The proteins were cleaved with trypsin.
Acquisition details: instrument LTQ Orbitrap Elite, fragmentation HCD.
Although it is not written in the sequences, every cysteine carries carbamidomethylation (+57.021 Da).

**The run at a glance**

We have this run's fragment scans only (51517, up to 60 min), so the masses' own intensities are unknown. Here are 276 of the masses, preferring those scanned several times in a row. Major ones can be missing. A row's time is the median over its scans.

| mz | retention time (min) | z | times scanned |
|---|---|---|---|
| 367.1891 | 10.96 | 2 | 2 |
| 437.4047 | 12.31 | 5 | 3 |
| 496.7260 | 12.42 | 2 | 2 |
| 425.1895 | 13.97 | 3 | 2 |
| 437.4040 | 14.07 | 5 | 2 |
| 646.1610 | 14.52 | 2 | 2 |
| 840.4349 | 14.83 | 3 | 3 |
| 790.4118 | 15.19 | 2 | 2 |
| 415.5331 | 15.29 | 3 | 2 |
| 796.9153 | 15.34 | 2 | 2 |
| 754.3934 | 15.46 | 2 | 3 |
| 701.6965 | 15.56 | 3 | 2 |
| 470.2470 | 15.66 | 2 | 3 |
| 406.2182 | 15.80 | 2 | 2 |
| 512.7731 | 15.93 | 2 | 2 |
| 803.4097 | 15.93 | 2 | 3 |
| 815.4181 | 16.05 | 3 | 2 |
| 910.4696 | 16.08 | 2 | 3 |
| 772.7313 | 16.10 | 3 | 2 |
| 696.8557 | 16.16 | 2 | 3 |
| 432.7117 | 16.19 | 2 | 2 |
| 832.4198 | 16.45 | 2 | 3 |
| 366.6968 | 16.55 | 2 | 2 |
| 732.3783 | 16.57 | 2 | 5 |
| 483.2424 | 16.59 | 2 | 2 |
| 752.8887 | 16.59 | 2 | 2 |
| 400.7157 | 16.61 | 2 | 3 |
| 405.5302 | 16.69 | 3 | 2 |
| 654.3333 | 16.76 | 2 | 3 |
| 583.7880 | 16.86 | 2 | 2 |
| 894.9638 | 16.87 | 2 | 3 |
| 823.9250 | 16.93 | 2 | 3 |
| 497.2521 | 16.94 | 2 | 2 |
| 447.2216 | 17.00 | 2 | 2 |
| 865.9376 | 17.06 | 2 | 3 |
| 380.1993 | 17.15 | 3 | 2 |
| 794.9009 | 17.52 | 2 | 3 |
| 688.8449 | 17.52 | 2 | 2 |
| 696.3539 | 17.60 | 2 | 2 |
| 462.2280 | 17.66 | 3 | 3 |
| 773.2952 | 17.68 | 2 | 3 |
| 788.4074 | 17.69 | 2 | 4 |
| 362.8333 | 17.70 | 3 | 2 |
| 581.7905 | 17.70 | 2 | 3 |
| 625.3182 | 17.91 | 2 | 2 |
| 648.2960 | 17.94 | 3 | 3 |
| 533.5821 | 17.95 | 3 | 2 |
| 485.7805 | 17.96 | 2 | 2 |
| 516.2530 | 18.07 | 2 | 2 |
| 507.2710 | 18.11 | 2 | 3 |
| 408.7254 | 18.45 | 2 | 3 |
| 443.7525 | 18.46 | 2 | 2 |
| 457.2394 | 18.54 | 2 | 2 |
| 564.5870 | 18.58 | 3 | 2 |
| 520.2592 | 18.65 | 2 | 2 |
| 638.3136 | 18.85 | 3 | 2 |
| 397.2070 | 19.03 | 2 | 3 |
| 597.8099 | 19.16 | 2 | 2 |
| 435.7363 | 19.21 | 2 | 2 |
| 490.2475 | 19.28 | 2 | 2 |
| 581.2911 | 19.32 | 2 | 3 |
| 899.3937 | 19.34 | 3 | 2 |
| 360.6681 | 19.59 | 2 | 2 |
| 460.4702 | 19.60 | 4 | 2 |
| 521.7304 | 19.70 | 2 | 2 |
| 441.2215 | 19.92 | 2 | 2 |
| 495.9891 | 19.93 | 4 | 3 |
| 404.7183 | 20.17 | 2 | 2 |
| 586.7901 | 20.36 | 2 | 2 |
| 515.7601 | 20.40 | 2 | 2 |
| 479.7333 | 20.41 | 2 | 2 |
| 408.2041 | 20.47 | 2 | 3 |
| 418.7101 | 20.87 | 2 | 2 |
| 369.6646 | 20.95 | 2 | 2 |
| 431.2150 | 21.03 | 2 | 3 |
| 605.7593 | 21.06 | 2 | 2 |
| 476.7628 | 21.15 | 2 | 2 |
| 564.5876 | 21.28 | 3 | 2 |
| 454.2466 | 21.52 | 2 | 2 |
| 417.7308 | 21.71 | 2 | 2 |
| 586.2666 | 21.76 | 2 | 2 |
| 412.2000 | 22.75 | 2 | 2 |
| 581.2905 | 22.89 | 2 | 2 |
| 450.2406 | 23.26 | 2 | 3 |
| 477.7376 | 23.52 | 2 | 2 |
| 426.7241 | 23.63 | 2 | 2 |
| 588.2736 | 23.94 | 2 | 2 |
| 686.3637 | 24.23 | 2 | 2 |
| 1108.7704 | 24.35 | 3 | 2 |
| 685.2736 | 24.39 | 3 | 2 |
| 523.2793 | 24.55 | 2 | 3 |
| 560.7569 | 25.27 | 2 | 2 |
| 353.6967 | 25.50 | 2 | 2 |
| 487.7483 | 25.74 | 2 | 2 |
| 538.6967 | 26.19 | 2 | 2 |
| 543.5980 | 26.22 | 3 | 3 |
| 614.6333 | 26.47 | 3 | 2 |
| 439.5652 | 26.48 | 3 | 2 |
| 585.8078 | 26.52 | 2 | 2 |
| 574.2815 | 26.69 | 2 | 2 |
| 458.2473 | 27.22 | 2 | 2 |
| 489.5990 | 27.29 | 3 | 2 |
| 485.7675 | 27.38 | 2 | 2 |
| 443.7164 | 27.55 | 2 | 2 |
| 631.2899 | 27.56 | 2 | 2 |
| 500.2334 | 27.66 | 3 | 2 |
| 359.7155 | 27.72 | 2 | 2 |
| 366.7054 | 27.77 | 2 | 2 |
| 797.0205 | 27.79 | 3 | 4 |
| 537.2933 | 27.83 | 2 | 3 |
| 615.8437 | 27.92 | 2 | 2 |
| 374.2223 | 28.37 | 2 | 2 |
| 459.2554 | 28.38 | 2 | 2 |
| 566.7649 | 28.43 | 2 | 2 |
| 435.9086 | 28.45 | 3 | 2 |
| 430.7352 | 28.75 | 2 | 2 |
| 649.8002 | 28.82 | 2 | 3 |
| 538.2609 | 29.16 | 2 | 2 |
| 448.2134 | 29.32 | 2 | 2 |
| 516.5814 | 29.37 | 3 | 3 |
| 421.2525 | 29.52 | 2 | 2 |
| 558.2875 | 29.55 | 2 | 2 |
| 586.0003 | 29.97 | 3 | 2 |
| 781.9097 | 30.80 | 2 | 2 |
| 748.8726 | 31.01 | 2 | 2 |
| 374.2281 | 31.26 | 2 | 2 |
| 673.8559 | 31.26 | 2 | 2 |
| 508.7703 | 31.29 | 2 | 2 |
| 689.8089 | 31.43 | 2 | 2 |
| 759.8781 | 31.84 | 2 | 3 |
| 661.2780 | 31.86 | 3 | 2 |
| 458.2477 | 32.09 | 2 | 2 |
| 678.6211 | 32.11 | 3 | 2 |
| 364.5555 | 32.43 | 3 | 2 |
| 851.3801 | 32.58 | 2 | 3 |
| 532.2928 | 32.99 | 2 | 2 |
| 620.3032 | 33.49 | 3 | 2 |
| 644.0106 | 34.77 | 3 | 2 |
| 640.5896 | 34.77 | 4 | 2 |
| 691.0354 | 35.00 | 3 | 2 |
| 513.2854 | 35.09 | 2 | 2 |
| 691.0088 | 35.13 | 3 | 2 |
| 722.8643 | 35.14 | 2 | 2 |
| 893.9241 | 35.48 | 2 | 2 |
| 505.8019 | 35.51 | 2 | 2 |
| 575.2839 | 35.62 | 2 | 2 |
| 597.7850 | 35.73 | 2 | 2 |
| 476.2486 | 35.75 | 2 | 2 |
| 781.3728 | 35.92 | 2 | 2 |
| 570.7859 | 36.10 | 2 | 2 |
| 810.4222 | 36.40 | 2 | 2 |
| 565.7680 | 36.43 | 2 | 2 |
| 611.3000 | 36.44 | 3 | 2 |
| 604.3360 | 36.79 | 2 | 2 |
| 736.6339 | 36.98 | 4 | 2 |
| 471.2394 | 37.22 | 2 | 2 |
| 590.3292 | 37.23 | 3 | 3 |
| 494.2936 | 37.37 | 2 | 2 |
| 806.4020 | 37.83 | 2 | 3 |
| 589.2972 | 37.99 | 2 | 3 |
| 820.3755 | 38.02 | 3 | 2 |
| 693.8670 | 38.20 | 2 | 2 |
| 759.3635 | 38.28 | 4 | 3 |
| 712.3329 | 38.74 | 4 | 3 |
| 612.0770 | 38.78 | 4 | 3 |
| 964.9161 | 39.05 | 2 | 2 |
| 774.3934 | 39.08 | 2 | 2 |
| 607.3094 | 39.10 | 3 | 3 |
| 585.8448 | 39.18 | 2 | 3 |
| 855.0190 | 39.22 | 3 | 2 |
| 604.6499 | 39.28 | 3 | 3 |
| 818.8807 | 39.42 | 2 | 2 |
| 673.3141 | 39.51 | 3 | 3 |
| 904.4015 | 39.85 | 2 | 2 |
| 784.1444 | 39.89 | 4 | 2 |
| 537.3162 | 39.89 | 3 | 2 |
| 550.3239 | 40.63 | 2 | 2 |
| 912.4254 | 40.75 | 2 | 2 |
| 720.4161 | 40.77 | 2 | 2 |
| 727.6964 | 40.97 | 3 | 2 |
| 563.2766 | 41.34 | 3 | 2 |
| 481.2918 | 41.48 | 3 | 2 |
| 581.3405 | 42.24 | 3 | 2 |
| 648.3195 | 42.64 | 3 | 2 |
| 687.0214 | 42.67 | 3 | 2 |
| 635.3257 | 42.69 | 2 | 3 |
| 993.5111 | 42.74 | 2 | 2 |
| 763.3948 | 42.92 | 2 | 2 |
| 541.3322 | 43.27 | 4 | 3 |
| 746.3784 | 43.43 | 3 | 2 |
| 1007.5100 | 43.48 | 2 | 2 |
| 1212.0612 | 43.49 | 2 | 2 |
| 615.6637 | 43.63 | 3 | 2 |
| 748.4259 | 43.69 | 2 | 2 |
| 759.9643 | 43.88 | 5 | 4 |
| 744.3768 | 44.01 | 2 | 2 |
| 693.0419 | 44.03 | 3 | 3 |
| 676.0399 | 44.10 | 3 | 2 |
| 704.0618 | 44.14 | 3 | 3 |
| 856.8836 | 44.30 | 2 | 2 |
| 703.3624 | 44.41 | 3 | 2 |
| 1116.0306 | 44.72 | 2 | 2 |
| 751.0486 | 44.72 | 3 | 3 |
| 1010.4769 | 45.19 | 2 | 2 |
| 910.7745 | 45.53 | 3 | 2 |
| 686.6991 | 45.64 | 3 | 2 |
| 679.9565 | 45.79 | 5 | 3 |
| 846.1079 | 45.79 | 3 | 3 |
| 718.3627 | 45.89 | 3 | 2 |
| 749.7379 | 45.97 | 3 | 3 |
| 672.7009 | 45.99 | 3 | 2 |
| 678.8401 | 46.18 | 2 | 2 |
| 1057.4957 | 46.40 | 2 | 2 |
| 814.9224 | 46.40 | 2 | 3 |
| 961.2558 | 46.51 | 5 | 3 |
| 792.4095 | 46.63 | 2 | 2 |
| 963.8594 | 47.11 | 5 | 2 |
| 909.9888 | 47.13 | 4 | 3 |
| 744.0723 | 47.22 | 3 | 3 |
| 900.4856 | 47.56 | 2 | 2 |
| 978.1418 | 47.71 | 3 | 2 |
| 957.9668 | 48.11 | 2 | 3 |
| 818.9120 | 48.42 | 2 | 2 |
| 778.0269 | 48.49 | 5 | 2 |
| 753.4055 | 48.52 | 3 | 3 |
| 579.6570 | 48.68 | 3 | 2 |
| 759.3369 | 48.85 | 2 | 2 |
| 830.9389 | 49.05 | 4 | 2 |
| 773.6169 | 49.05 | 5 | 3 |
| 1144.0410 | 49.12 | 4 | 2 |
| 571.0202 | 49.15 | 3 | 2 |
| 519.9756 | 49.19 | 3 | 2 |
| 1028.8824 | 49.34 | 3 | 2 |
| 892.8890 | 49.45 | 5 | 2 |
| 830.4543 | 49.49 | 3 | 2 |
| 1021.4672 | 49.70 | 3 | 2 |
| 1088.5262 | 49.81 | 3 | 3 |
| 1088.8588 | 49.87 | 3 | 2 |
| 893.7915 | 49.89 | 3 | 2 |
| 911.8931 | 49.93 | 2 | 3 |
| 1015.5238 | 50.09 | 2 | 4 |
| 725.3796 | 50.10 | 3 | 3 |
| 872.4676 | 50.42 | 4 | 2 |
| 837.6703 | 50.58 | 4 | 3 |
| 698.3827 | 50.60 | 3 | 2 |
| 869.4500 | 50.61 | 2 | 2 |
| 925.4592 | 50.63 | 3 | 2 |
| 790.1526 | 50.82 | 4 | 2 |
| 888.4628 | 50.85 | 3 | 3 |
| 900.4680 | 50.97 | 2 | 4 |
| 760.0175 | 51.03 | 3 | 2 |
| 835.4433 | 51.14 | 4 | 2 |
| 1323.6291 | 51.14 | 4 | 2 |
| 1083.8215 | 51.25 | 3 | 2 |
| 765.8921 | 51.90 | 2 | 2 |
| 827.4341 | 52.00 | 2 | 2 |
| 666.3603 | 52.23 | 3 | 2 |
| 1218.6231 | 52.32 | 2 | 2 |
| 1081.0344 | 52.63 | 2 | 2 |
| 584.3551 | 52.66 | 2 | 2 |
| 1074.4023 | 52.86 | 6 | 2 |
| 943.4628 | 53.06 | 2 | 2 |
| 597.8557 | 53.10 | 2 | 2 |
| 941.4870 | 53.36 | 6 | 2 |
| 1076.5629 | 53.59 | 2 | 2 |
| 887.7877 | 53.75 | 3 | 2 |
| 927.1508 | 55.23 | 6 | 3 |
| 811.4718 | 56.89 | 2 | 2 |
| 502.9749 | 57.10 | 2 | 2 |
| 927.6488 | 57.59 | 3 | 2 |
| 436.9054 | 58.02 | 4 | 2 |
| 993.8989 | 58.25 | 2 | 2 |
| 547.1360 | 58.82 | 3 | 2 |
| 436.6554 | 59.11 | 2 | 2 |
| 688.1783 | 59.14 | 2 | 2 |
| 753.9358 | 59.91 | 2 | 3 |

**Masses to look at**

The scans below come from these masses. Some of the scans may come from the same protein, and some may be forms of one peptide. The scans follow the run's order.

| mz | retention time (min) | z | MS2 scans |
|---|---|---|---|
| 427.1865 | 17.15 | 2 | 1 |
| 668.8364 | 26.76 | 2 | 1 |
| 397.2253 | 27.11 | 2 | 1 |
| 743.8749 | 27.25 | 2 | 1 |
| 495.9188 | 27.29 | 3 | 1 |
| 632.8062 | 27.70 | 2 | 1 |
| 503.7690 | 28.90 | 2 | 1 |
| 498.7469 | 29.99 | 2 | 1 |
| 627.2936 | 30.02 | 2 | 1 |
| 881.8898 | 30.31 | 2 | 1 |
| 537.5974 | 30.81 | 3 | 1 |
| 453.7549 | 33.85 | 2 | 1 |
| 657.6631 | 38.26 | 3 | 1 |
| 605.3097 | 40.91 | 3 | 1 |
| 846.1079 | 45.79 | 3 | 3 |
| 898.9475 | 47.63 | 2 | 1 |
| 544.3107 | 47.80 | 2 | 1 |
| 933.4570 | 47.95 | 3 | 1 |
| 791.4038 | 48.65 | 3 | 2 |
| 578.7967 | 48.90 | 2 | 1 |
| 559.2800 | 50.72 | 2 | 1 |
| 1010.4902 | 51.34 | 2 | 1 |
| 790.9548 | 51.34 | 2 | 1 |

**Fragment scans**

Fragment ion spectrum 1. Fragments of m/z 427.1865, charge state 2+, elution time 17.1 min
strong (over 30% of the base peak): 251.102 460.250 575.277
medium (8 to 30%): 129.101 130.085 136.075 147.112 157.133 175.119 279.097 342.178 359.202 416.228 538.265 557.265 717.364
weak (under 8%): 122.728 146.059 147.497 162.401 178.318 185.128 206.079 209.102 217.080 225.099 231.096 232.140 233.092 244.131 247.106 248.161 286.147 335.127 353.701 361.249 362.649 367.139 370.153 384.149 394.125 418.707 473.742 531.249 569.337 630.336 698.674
Peak labels: {"immonium Y": 136.075, "y1": 175.119, "DT internal": 217.080, "a2": 251.102, "b2": 279.097, "y3-17": 342.178, "y3": 359.202, "b3": 394.125, "y4": 460.250, "y5-18": 557.265, "y5": 575.277}
Peptide candidates:
1) DYDTPSR | moderate

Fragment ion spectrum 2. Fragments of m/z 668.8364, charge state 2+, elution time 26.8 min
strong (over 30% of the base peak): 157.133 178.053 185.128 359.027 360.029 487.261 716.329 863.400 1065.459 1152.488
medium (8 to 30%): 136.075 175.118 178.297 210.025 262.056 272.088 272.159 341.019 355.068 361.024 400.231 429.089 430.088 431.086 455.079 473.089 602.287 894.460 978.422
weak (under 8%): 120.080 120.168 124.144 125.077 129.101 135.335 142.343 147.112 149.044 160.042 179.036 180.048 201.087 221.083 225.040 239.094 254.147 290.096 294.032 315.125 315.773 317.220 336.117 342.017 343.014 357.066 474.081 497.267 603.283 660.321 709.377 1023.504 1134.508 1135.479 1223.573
Peak labels: {"y1-18": 129.101, "immonium Y": 136.075, "y1": 147.112, "a2": 157.133, "b2": 185.128, "y3": 317.220, "y11-18^2": 603.283, "parent-17^2": 660.321, "y6": 709.377, "y8": 894.460, "y9": 1023.504, "y11": 1223.573}
Peptide candidates:
1) LAEEGQTYQGLK | low

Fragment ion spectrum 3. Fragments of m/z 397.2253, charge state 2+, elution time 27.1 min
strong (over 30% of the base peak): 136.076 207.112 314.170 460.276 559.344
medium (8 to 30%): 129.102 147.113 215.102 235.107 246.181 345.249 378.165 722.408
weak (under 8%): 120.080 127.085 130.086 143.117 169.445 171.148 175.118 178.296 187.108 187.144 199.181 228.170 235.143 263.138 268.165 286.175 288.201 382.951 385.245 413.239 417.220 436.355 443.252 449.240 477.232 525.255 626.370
Peak labels: {"y1-18": 129.102, "y1-17": 130.086, "immonium Y": 136.076, "y1": 147.113, "VD-28 internal": 187.108, "a2": 207.112, "VD internal": 215.102, "y2-18": 228.170, "b2": 235.107, "YV-28 internal": 235.143, "y2": 246.181, "YV internal": 263.138, "VDV internal": 314.170, "y3": 345.249, "YVD internal": 378.165, "VDVV internal": 413.239, "y4-17": 443.252, "y4": 460.276, "YVDV internal": 477.232, "y5": 559.344, "y6": 722.408}
Peptide candidates:
1) AYVDVVK | very high

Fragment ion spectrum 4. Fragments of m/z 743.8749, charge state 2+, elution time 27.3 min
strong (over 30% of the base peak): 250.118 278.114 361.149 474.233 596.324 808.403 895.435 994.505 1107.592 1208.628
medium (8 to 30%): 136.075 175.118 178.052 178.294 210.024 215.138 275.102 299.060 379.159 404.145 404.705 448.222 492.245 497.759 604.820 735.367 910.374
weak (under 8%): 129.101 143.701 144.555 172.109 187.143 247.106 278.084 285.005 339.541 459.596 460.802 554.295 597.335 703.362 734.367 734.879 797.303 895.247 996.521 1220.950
Peak labels: {"immonium Y": 136.075, "y1": 175.118, "TI-28 internal": 187.143, "TI internal": 215.138, "a2": 250.118, "b2": 278.114, "b3-18": 361.149, "b3": 379.159, "y8^2": 404.705, "y9^2": 448.222, "b4-18": 474.233, "b4": 492.245, "y10^2": 497.759, "y11^2": 554.295, "y6": 596.324, "y12^2": 604.820, "parent-18^2": 734.367, "y8": 808.403, "y9": 895.435, "y10": 994.505, "y11": 1107.592, "y12": 1208.628}
Peptide candidates:
1) NYTIVSPDHGGAVR isolated at M+1 | very high

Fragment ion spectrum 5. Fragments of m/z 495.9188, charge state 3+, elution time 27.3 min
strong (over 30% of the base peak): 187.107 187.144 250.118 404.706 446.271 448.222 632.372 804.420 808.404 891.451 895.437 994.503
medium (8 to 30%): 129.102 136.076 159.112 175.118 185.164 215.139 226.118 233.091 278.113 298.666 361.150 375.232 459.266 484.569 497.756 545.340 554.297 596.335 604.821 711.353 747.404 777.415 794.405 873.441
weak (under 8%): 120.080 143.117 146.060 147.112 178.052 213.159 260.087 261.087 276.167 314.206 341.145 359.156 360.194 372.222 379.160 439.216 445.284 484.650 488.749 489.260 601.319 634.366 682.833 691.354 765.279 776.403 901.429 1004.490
Peak labels: {"immonium Y": 136.076, "VS-28 internal": 159.112, "y1": 175.118, "IV-28 internal": 185.164, "VS internal": 187.107, "TI-28 internal": 187.144, "IV internal": 213.159, "TI internal": 215.139, "a2": 250.118, "b2-17": 261.087, "b2": 278.113, "y6^2": 298.666, "TIV internal": 314.206, "b3-18": 361.150, "b3": 379.160, "y8^2": 404.706, "y9-18^2": 439.216, "y9^2": 448.222, "y5": 459.266, "y10-18^2": 488.749, "y10^2": 497.756, "y11^2": 554.297, "y12^2": 604.821, "y7": 711.353, "y8": 808.404, "y9": 895.437, "y10": 994.503}
Peptide candidates:
1) NYTIVSPDHGGAVR | very high

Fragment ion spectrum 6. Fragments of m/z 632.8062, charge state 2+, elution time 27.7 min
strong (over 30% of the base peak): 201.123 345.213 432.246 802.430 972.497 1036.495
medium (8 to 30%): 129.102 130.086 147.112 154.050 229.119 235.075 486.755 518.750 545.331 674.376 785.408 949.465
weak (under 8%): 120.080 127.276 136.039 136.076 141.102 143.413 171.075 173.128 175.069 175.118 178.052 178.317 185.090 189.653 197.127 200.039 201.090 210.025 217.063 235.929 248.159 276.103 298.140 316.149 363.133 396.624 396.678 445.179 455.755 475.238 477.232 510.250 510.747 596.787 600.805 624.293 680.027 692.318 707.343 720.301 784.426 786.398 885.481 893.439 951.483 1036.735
Peak labels: {"y1-18": 129.102, "y1-17": 130.086, "y1": 147.112, "a2": 201.123, "SM[+15.9949]-18 internal": 217.063, "b2": 229.119, "SM[+15.9949] internal": 235.075, "y2": 248.159, "M[+15.9949]Q internal": 276.103, "b3-18": 298.140, "b3": 316.149, "y3": 345.213, "SM[+15.9949]Q internal": 363.133, "y4": 432.246, "b4-18": 445.179, "y8^2": 475.238, "y9-64^2": 486.755, "y9^2": 518.750, "y5": 545.331, "parent-64^2": 600.805, "parent-17^2": 624.293, "y6": 674.376, "y7-18": 784.426, "y7-17": 785.408, "y7": 802.430, "y8": 949.465, "y9-64": 972.497, "y9": 1036.495}
Peptide candidates:
1) DISM[+15.9949]QELSPTK | very high

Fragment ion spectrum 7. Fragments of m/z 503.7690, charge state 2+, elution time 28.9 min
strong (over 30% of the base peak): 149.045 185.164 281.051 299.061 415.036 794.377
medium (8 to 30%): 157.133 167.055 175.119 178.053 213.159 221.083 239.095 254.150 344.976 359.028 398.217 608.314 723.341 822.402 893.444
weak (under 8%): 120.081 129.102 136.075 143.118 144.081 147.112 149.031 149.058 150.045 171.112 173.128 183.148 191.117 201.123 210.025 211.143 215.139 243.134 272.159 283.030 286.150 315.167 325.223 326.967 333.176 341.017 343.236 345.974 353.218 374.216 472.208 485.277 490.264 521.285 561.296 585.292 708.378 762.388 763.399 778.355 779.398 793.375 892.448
Peak labels: {"immonium F": 120.081, "y1": 175.119, "a2": 185.164, "b2": 213.159, "y2-17": 286.150, "y3": 374.216, "y4": 521.285, "y5": 608.314, "y6": 723.341, "y7": 794.377, "y8": 893.444}
Peptide candidates:
1) LVADSFAQR | very high

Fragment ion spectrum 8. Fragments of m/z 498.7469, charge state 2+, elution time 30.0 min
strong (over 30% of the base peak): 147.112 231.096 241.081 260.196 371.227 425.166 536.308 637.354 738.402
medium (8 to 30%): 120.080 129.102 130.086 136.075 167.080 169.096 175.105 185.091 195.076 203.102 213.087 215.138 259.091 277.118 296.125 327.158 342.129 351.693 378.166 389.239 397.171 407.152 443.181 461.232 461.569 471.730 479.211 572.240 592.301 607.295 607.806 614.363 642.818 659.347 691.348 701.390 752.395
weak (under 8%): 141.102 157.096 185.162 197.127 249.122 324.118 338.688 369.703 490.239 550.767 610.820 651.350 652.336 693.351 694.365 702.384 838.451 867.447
Peak labels: {"immonium F": 120.080, "y1-18": 129.102, "y1-17": 130.086, "y1": 147.112, "TT-28 internal": 175.105, "TT-18 internal": 185.091, "TT internal": 203.102, "a2": 231.096, "b2-18": 241.081, "TF internal": 249.122, "b2": 259.091, "y2": 260.196, "FE internal": 277.118, "b3-18": 342.129, "y6^2": 369.703, "y3-18": 371.227, "TFE internal": 378.166, "y3": 389.239, "b4-18": 443.181, "ETTF internal": 479.211, "parent-17^2": 490.239, "y4": 536.308, "y5": 637.354, "y6": 738.402, "y7": 867.447}
Peptide candidates:
1) EETTFEIK | very high

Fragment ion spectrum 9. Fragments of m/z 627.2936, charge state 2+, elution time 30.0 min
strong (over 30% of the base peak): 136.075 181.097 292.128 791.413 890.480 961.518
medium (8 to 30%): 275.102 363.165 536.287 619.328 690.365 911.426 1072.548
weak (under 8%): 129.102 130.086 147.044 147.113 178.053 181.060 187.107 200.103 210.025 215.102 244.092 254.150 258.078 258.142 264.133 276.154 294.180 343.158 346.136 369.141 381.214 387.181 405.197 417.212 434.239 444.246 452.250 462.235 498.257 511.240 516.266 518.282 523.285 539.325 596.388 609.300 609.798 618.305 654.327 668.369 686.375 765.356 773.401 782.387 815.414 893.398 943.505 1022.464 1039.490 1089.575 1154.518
Peak labels: {"y1-18": 129.102, "y1-17": 130.086, "y1": 147.113, "a2": 187.107, "b2": 215.102, "y2": 294.180, "b3": 343.158, "y3": 381.214, "y4-18": 434.239, "y4": 452.250, "y9-18^2": 511.240, "y5": 523.285, "y6": 654.327, "y7-17": 765.356, "y7": 782.387, "y8": 911.426, "y9-17": 1022.464, "y9": 1039.490, "y10": 1154.518}
Peptide candidates:
1) VDQEQMAASFK | high

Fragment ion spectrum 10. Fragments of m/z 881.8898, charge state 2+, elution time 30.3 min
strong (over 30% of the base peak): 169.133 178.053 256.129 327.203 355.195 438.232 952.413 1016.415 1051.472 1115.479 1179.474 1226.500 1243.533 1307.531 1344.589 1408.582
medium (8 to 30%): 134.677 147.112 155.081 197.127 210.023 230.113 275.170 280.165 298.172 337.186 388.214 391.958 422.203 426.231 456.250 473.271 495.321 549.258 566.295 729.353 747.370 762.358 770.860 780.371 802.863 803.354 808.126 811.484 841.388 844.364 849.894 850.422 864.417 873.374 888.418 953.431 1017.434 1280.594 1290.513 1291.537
Peak labels: {"y1": 147.112, "b3": 256.129, "y3": 275.170, "PVT-18 internal": 280.165, "PVT internal": 298.172, "a4": 327.203, "b4-18": 337.186, "b4": 355.195, "y4": 422.203, "PVTQ internal": 426.231, "b5-18": 438.232, "b5": 456.250, "b6-18": 566.295, "b7-18": 729.353, "b7": 747.370, "y14-64^2": 770.860, "y7-64": 780.371, "y14^2": 802.863, "y7": 844.364, "parent-64^2": 849.894, "parent-17^2": 873.374, "y9-64": 952.413, "y9": 1016.415, "y10-64": 1115.479, "y10": 1179.474, "y11-64": 1243.533, "y11-17": 1290.513, "y11": 1307.531, "y12-64": 1344.589, "y12": 1408.582}
Peptide candidates:
1) TGPVTQYGDM[+15.9949]QFM[+15.9949]GAK | very high

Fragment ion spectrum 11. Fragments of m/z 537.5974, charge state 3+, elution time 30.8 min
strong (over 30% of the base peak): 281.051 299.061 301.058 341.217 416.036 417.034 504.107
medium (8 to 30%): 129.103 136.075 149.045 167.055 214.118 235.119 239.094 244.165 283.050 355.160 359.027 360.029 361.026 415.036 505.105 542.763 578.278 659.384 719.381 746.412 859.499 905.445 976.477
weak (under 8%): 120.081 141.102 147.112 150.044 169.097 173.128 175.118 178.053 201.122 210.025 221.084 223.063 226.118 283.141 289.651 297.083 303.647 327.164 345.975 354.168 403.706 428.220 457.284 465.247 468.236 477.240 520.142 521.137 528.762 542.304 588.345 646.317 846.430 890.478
Peak labels: {"immonium F": 120.081, "y1-18": 129.103, "immonium Y": 136.075, "y1": 147.112, "a2": 283.141, "y4": 457.284}
Peptide candidates:
1) YFTQALAEDDPGRK | low

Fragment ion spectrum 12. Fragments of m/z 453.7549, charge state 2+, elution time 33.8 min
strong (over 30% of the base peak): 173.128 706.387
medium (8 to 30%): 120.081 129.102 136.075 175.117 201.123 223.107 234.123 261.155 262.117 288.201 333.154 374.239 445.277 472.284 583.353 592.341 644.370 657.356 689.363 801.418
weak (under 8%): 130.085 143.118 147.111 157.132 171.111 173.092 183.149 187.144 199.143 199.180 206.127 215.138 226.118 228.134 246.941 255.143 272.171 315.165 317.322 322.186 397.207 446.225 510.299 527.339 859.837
Peak labels: {"immonium F": 120.081, "y1-18": 129.102, "y1-17": 130.085, "y1": 147.111, "a2": 173.128, "b2": 201.123, "IN internal": 228.134, "NF-28 internal": 234.123, "y2": 261.155, "NF internal": 262.117, "b3": 315.165, "NFA internal": 333.154, "y3": 374.239, "y4": 445.277, "y5": 592.341, "y6-17": 689.363, "y6": 706.387}
Peptide candidates:
1) SINFALNK | very high

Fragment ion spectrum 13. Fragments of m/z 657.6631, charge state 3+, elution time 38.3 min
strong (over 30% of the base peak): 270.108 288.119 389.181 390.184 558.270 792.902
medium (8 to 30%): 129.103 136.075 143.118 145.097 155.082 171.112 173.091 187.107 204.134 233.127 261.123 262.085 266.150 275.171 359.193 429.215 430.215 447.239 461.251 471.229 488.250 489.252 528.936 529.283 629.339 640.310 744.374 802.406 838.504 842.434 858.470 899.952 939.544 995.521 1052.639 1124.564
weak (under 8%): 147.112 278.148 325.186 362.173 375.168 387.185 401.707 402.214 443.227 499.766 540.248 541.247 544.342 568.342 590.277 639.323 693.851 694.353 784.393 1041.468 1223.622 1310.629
Peak labels: {"y1-18": 129.103, "immonium Y": 136.075, "LG-28 internal": 143.118, "a2": 145.097, "y1": 147.112, "b2-18": 155.082, "LG internal": 171.112, "b2": 173.091, "y2-17": 187.107, "y2": 204.134, "b3-18": 270.108, "y3": 275.171, "b3": 288.119, "a4": 359.193, "b4": 387.185, "y6": 544.342, "PTYVE internal": 590.277, "y14^2": 693.851, "y14^2 iso1": 694.353, "y15^2": 744.374, "y16-17^2": 784.393, "y16^2": 792.902, "y17^2": 842.434, "y10": 858.470, "y18^2": 899.952, "y11": 995.521, "y12": 1124.564, "y13": 1223.622}
Peptide candidates:
1) ATDVPTYVEHGAADLGVAGK | very high

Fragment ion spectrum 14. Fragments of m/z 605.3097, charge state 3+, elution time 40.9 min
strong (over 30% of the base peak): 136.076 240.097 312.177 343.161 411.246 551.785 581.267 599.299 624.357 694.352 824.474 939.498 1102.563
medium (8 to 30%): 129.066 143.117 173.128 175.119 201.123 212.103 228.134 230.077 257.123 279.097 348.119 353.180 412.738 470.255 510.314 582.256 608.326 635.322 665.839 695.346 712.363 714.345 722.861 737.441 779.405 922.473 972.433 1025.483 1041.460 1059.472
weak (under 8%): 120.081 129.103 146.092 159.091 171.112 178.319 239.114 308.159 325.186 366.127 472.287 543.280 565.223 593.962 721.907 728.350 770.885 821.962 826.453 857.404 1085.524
Peak labels: {"immonium Y": 136.076, "SL-28 internal": 173.128, "y1": 175.119, "SL internal": 201.123, "LN internal": 228.134, "ND internal": 230.077, "b2-18": 239.114, "b2-17": 240.097, "b2": 257.123, "YD internal": 279.097, "y2": 312.177, "LND internal": 343.161, "YDS-18 internal": 348.119, "b3-17": 353.180, "YDS internal": 366.127, "y3": 411.246, "y7^2": 412.738, "y8^2": 470.255, "y4": 510.314, "y9^2": 551.785, "b5-18": 581.267, "b5-17": 582.256, "y10^2": 608.326, "y5": 624.357, "y11^2": 665.839, "b6-18": 694.352, "b6": 712.363, "y12-17^2": 714.345, "y12^2": 722.861, "y6": 737.441, "y13-17^2": 770.885, "y13^2": 779.405, "y7": 824.474, "y8-17": 922.473, "y8": 939.498, "b8-18": 972.433, "b9-18": 1059.472, "y9": 1102.563}
Peptide candidates:
1) QQLNDIYDSLNVVHR | very high

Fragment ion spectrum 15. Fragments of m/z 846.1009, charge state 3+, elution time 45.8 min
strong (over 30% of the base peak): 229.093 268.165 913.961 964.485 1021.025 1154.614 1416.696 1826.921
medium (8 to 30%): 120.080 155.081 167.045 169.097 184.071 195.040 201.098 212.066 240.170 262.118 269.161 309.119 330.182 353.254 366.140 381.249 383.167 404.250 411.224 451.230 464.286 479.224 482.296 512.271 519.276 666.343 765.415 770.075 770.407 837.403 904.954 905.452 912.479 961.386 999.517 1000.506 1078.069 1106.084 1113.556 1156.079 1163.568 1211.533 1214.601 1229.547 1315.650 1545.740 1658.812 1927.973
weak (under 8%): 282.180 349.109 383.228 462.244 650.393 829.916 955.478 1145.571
Peak labels: {"immonium F": 120.080, "PG internal": 155.081, "PA internal": 169.097, "a2": 201.098, "b2-17": 212.066, "b2": 229.093, "PGI internal": 268.165, "PAL internal": 282.180, "b3-17": 309.119, "b4-17": 366.140, "PGII internal": 381.249, "b4": 383.167, "ITPA internal": 383.228, "y3": 404.250, "PALE internal": 411.224, "b5-17": 479.224, "PGIIT internal": 482.296, "PALET internal": 512.271, "y4": 519.276, "y5": 666.343, "y6": 765.415, "y21^3": 770.075, "y21^3 iso1": 770.407, "y14^2": 829.916, "y16-18^2": 904.954, "y16-17^2": 905.452, "y7": 912.479, "y16^2": 913.961, "y17-18^2": 955.478, "y17^2": 964.485, "y8": 999.517, "y18^2": 1021.025, "y20^2": 1106.084, "y9": 1113.556, "y21^2": 1154.614, "y10": 1214.601, "y11": 1315.650, "y12": 1416.696, "y13": 1545.740, "y14": 1658.812, "y16": 1826.921, "y17": 1927.973}
Peptide candidates:
1) NNPGIITPALETTTNSFVFDKEK | very high

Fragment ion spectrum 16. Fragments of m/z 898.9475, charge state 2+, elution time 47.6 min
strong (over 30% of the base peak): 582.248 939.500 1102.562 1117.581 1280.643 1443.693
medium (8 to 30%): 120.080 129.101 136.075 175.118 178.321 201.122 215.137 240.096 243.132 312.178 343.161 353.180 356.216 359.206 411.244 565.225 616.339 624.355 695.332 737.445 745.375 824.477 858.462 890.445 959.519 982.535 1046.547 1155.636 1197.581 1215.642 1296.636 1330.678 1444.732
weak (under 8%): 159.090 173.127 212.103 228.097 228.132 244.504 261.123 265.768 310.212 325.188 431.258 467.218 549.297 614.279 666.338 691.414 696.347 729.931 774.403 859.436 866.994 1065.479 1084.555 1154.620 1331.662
Against scan 14, this peptide measures about 17.03 Da lighter. The peaks in common include scan 14's y1, y2, y3, y5, y6, y7, y8 and y9. Shifted by that mass: scan 14's b2 to 240.096, b6 to 695.332.
Peak labels: {"immonium Y": 136.075, "SL-28 internal": 173.127, "y1": 175.118, "SL internal": 201.122, "a2": 212.103, "LN internal": 228.132, "b2": 240.096, "y2": 312.178, "a3": 325.188, "LND internal": 343.161, "b3": 353.180, "y3": 411.244, "b4": 467.218, "b5-17": 565.225, "b5": 582.248, "y5": 624.355, "b6": 695.332, "y6": 737.445, "y7": 824.477, "parent-17^2": 890.445, "y8": 939.500, "y9-18": 1084.555, "y9": 1102.562, "y10": 1215.642, "y11": 1330.678, "y12": 1444.732}
Peptide candidates:
1) [-17.0265]-QQLNDIYDSLNVVHR | very high

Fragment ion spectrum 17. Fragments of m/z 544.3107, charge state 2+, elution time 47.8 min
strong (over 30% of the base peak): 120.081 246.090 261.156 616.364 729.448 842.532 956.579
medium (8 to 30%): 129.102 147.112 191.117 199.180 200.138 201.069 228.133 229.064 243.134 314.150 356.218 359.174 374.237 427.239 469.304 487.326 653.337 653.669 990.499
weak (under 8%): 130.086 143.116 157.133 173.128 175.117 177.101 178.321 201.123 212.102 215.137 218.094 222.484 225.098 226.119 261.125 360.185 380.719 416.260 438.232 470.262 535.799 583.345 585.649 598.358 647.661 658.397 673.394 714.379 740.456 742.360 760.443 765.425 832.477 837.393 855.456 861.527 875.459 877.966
Peak labels: {"y1-18": 129.102, "y1-17": 130.086, "y1": 147.112, "NI-28 internal": 200.138, "LE-28 internal": 215.137, "a2": 218.094, "NI internal": 228.133, "b2-17": 229.064, "LE internal": 243.134, "b2": 246.090, "y2": 261.156, "y6-18^2": 356.218, "b3": 359.174, "y3": 374.237, "ILEI internal": 469.304, "NILE internal": 470.262, "y4": 487.326, "parent-17^2": 535.799, "y5-18": 598.358, "y5": 616.364, "b6": 714.379, "y6": 729.448, "y7": 842.532, "y8": 956.579}
Peptide candidates:
1) MNILEIINK | very high

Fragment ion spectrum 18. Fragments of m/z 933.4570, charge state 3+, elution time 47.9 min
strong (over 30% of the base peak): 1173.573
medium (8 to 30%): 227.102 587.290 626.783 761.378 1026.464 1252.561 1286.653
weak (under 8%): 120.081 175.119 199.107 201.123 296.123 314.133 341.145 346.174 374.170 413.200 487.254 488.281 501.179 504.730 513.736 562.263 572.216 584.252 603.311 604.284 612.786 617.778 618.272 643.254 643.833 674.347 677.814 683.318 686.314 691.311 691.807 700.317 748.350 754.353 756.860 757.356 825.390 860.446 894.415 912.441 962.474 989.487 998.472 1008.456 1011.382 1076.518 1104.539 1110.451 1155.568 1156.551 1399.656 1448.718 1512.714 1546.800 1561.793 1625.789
Peak labels: {"immonium F": 120.081, "y1": 175.119, "PE-28 internal": 199.107, "a2": 201.123, "PE internal": 227.102, "PSE-18 internal": 296.123, "PSE internal": 314.133, "NPE internal": 341.145, "PEF internal": 374.170, "b8^2": 413.200, "PEFL internal": 487.254, "y4": 488.281, "b10-18^2": 504.730, "b10^2": 513.736, "b11^2": 562.263, "b5": 584.252, "y11^2": 587.290, "y5": 603.311, "b12-18^2": 617.778, "b12-17^2": 618.272, "b12^2": 626.783, "y12^2": 643.833, "y6": 674.347, "b6": 683.318, "b13-18^2": 691.311, "b13-17^2": 691.807, "b13^2": 700.317, "b14-17^2": 748.350, "b7": 754.353, "b14^2": 756.860, "b14^2 iso1": 757.356, "y7": 761.378, "b8": 825.390, "y8": 860.446, "b9-18": 894.415, "b10-64": 962.474, "y9": 989.487, "a10": 998.472, "b10-18": 1008.456, "b10": 1026.464, "y10": 1076.518, "y11-18": 1155.568, "y11-17": 1156.551, "y11": 1173.573, "b12": 1252.561, "y12": 1286.653, "b14-64": 1448.718, "b14": 1512.714, "y14": 1546.800, "b15-64": 1561.793, "b15": 1625.789}
Peptide candidates:
1) DIAM[+15.9949]HVAASNPEFLLPSEVSADAIER | very high

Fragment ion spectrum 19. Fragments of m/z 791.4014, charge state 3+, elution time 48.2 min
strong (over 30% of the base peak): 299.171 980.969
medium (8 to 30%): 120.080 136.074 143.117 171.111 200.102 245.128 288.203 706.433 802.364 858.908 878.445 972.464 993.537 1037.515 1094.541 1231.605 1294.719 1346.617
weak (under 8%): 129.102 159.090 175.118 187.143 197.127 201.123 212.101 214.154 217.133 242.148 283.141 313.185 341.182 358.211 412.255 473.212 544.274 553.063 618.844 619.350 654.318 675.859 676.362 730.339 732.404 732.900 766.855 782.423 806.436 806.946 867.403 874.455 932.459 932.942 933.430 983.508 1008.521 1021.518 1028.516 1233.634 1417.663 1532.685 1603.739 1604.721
Peak labels: {"immonium F": 120.080, "immonium Y": 136.074, "a2": 143.117, "b2": 171.111, "y1": 175.118, "AQ internal": 200.102, "QL-28 internal": 214.154, "PF-28 internal": 217.133, "QL internal": 242.148, "PF internal": 245.128, "b3": 299.171, "AQL internal": 313.185, "LPF internal": 358.211, "b4": 412.255, "PFIAD internal": 544.274, "y14^2": 766.855, "y15^2": 802.364, "y16^2": 858.908, "y8": 874.455, "y18-17^2": 972.464, "y18^2": 980.969, "y19-18^2": 1028.516, "y9": 1037.515, "y10": 1094.541, "y11": 1231.605, "y12": 1346.617, "y13": 1417.663, "y14": 1532.685, "y15": 1603.739}
Peptide candidates:
1) VAQLPFIADADHGYGNALNVMR | high

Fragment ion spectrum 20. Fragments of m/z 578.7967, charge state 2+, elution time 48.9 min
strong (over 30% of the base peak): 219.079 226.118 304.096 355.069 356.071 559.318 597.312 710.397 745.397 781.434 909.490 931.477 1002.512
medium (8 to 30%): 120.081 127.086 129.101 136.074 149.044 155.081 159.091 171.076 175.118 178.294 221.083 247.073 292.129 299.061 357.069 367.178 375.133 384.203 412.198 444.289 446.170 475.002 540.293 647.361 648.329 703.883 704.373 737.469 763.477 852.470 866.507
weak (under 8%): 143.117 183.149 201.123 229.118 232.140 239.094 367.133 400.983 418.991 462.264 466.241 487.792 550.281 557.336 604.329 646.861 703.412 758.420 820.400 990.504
Peak labels: {"a2": 127.086, "b2": 155.081, "immonium W": 159.091, "y1": 175.118, "b3": 226.118, "y2": 232.140, "a4": 384.203, "b4": 412.198, "y4": 444.289, "y7^2": 466.241, "y9^2": 550.281, "y5": 559.318, "y6": 745.397, "y7": 931.477, "y8": 1002.512}
Peptide candidates:
1) GPAWWDVIGR | very high

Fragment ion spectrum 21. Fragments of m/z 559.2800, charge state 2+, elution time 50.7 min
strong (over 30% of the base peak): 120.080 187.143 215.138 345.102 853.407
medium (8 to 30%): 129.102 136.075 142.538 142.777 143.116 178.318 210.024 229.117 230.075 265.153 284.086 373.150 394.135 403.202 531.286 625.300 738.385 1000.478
Peak labels: {"immonium F": 120.080, "immonium Y": 136.075, "LD internal": 229.117, "y2": 265.153, "b3-18": 403.202, "b5": 625.300, "b6": 738.385, "b7": 853.407, "b8": 1000.478}
Peptide candidates:
1) KYEGFLDFV | very high

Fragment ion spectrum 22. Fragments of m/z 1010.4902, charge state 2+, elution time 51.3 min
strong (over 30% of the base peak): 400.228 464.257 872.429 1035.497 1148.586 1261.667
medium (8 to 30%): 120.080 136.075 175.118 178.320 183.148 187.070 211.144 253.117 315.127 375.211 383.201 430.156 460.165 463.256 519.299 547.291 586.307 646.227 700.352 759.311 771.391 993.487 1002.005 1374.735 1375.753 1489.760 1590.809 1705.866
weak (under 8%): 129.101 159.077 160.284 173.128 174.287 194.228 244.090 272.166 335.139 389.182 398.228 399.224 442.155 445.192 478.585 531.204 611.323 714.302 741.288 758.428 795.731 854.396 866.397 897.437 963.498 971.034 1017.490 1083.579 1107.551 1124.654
Peak labels: {"immonium Y": 136.075, "a2": 159.077, "y1": 175.118, "b2": 187.070, "QD internal": 244.090, "b3": 315.127, "y4-17": 383.201, "y4": 400.228, "b4": 430.156, "DTDL internal": 445.192, "QDTD internal": 460.165, "b5": 531.204, "y5": 586.307, "b6": 646.227, "y6": 700.352, "b7-18": 741.288, "b7": 759.311, "y7": 771.391, "b8-18": 854.396, "y8": 872.429, "y9-18": 1017.490, "y9": 1035.497, "y10": 1148.586, "y11": 1261.667, "y12": 1374.735, "y13": 1489.760, "y14": 1590.809, "y15": 1705.866}
Peptide candidates:
1) DAQDTDLLLYTANWPGAR | very high

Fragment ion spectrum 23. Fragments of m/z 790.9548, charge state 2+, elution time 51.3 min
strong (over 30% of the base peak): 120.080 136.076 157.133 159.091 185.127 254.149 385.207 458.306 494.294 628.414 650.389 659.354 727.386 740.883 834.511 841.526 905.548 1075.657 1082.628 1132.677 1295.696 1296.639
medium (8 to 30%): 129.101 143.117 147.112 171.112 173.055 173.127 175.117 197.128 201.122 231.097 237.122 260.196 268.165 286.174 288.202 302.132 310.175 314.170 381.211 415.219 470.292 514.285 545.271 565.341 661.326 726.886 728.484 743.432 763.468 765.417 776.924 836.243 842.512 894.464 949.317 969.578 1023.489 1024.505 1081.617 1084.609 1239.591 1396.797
Peak labels: {"y1-18": 129.101, "immonium Y": 136.076, "y1": 147.112, "a2": 157.133, "b2": 185.127, "b3-18": 268.165, "b3": 286.174, "y2": 310.175, "y3": 381.211, "y4": 494.294, "b6-18": 545.271, "y6": 650.389, "y7": 763.468, "y8": 834.511, "y9": 905.548, "y11": 1075.657, "y12": 1132.677, "y14": 1396.797}
Peptide candidates:
1) ALTYGGLAALGVIAYK | very high

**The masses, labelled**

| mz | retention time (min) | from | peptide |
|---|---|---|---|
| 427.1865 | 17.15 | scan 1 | DYDTPSR (uncertain) |
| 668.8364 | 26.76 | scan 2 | LAEEGQTYQGLK (only a guess) |
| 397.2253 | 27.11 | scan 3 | AYVDVVK |
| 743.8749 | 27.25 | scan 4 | NYTIVSPDHGGAVR isolated at M+1 |
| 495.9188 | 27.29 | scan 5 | NYTIVSPDHGGAVR |
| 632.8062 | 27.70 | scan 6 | DISM[+15.9949]QELSPTK |
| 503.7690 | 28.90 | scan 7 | LVADSFAQR |
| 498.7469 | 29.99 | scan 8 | EETTFEIK |
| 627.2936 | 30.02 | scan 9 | VDQEQMAASFK |
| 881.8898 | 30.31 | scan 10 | TGPVTQYGDM[+15.9949]QFM[+15.9949]GAK |
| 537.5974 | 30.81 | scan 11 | YFTQALAEDDPGRK (uncertain) |
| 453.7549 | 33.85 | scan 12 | SINFALNK |
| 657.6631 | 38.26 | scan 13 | ATDVPTYVEHGAADLGVAGK |
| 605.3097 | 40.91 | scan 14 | QQLNDIYDSLNVVHR |
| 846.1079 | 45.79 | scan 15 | NNPGIITPALETTTNSFVFDKEK |
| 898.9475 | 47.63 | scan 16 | [-17.0265]-QQLNDIYDSLNVVHR |
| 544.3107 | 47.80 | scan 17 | MNILEIINK |
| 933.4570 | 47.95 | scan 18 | DIAM[+15.9949]HVAASNPEFLLPSEVSADAIER |
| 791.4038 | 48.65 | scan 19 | VAQLPFIADADHGYGNALNVMR |
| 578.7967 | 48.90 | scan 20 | GPAWWDVIGR |
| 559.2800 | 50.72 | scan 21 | KYEGFLDFV |
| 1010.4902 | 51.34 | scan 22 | DAQDTDLLLYTANWPGAR |
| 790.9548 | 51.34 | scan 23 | ALTYGGLAALGVIAYK |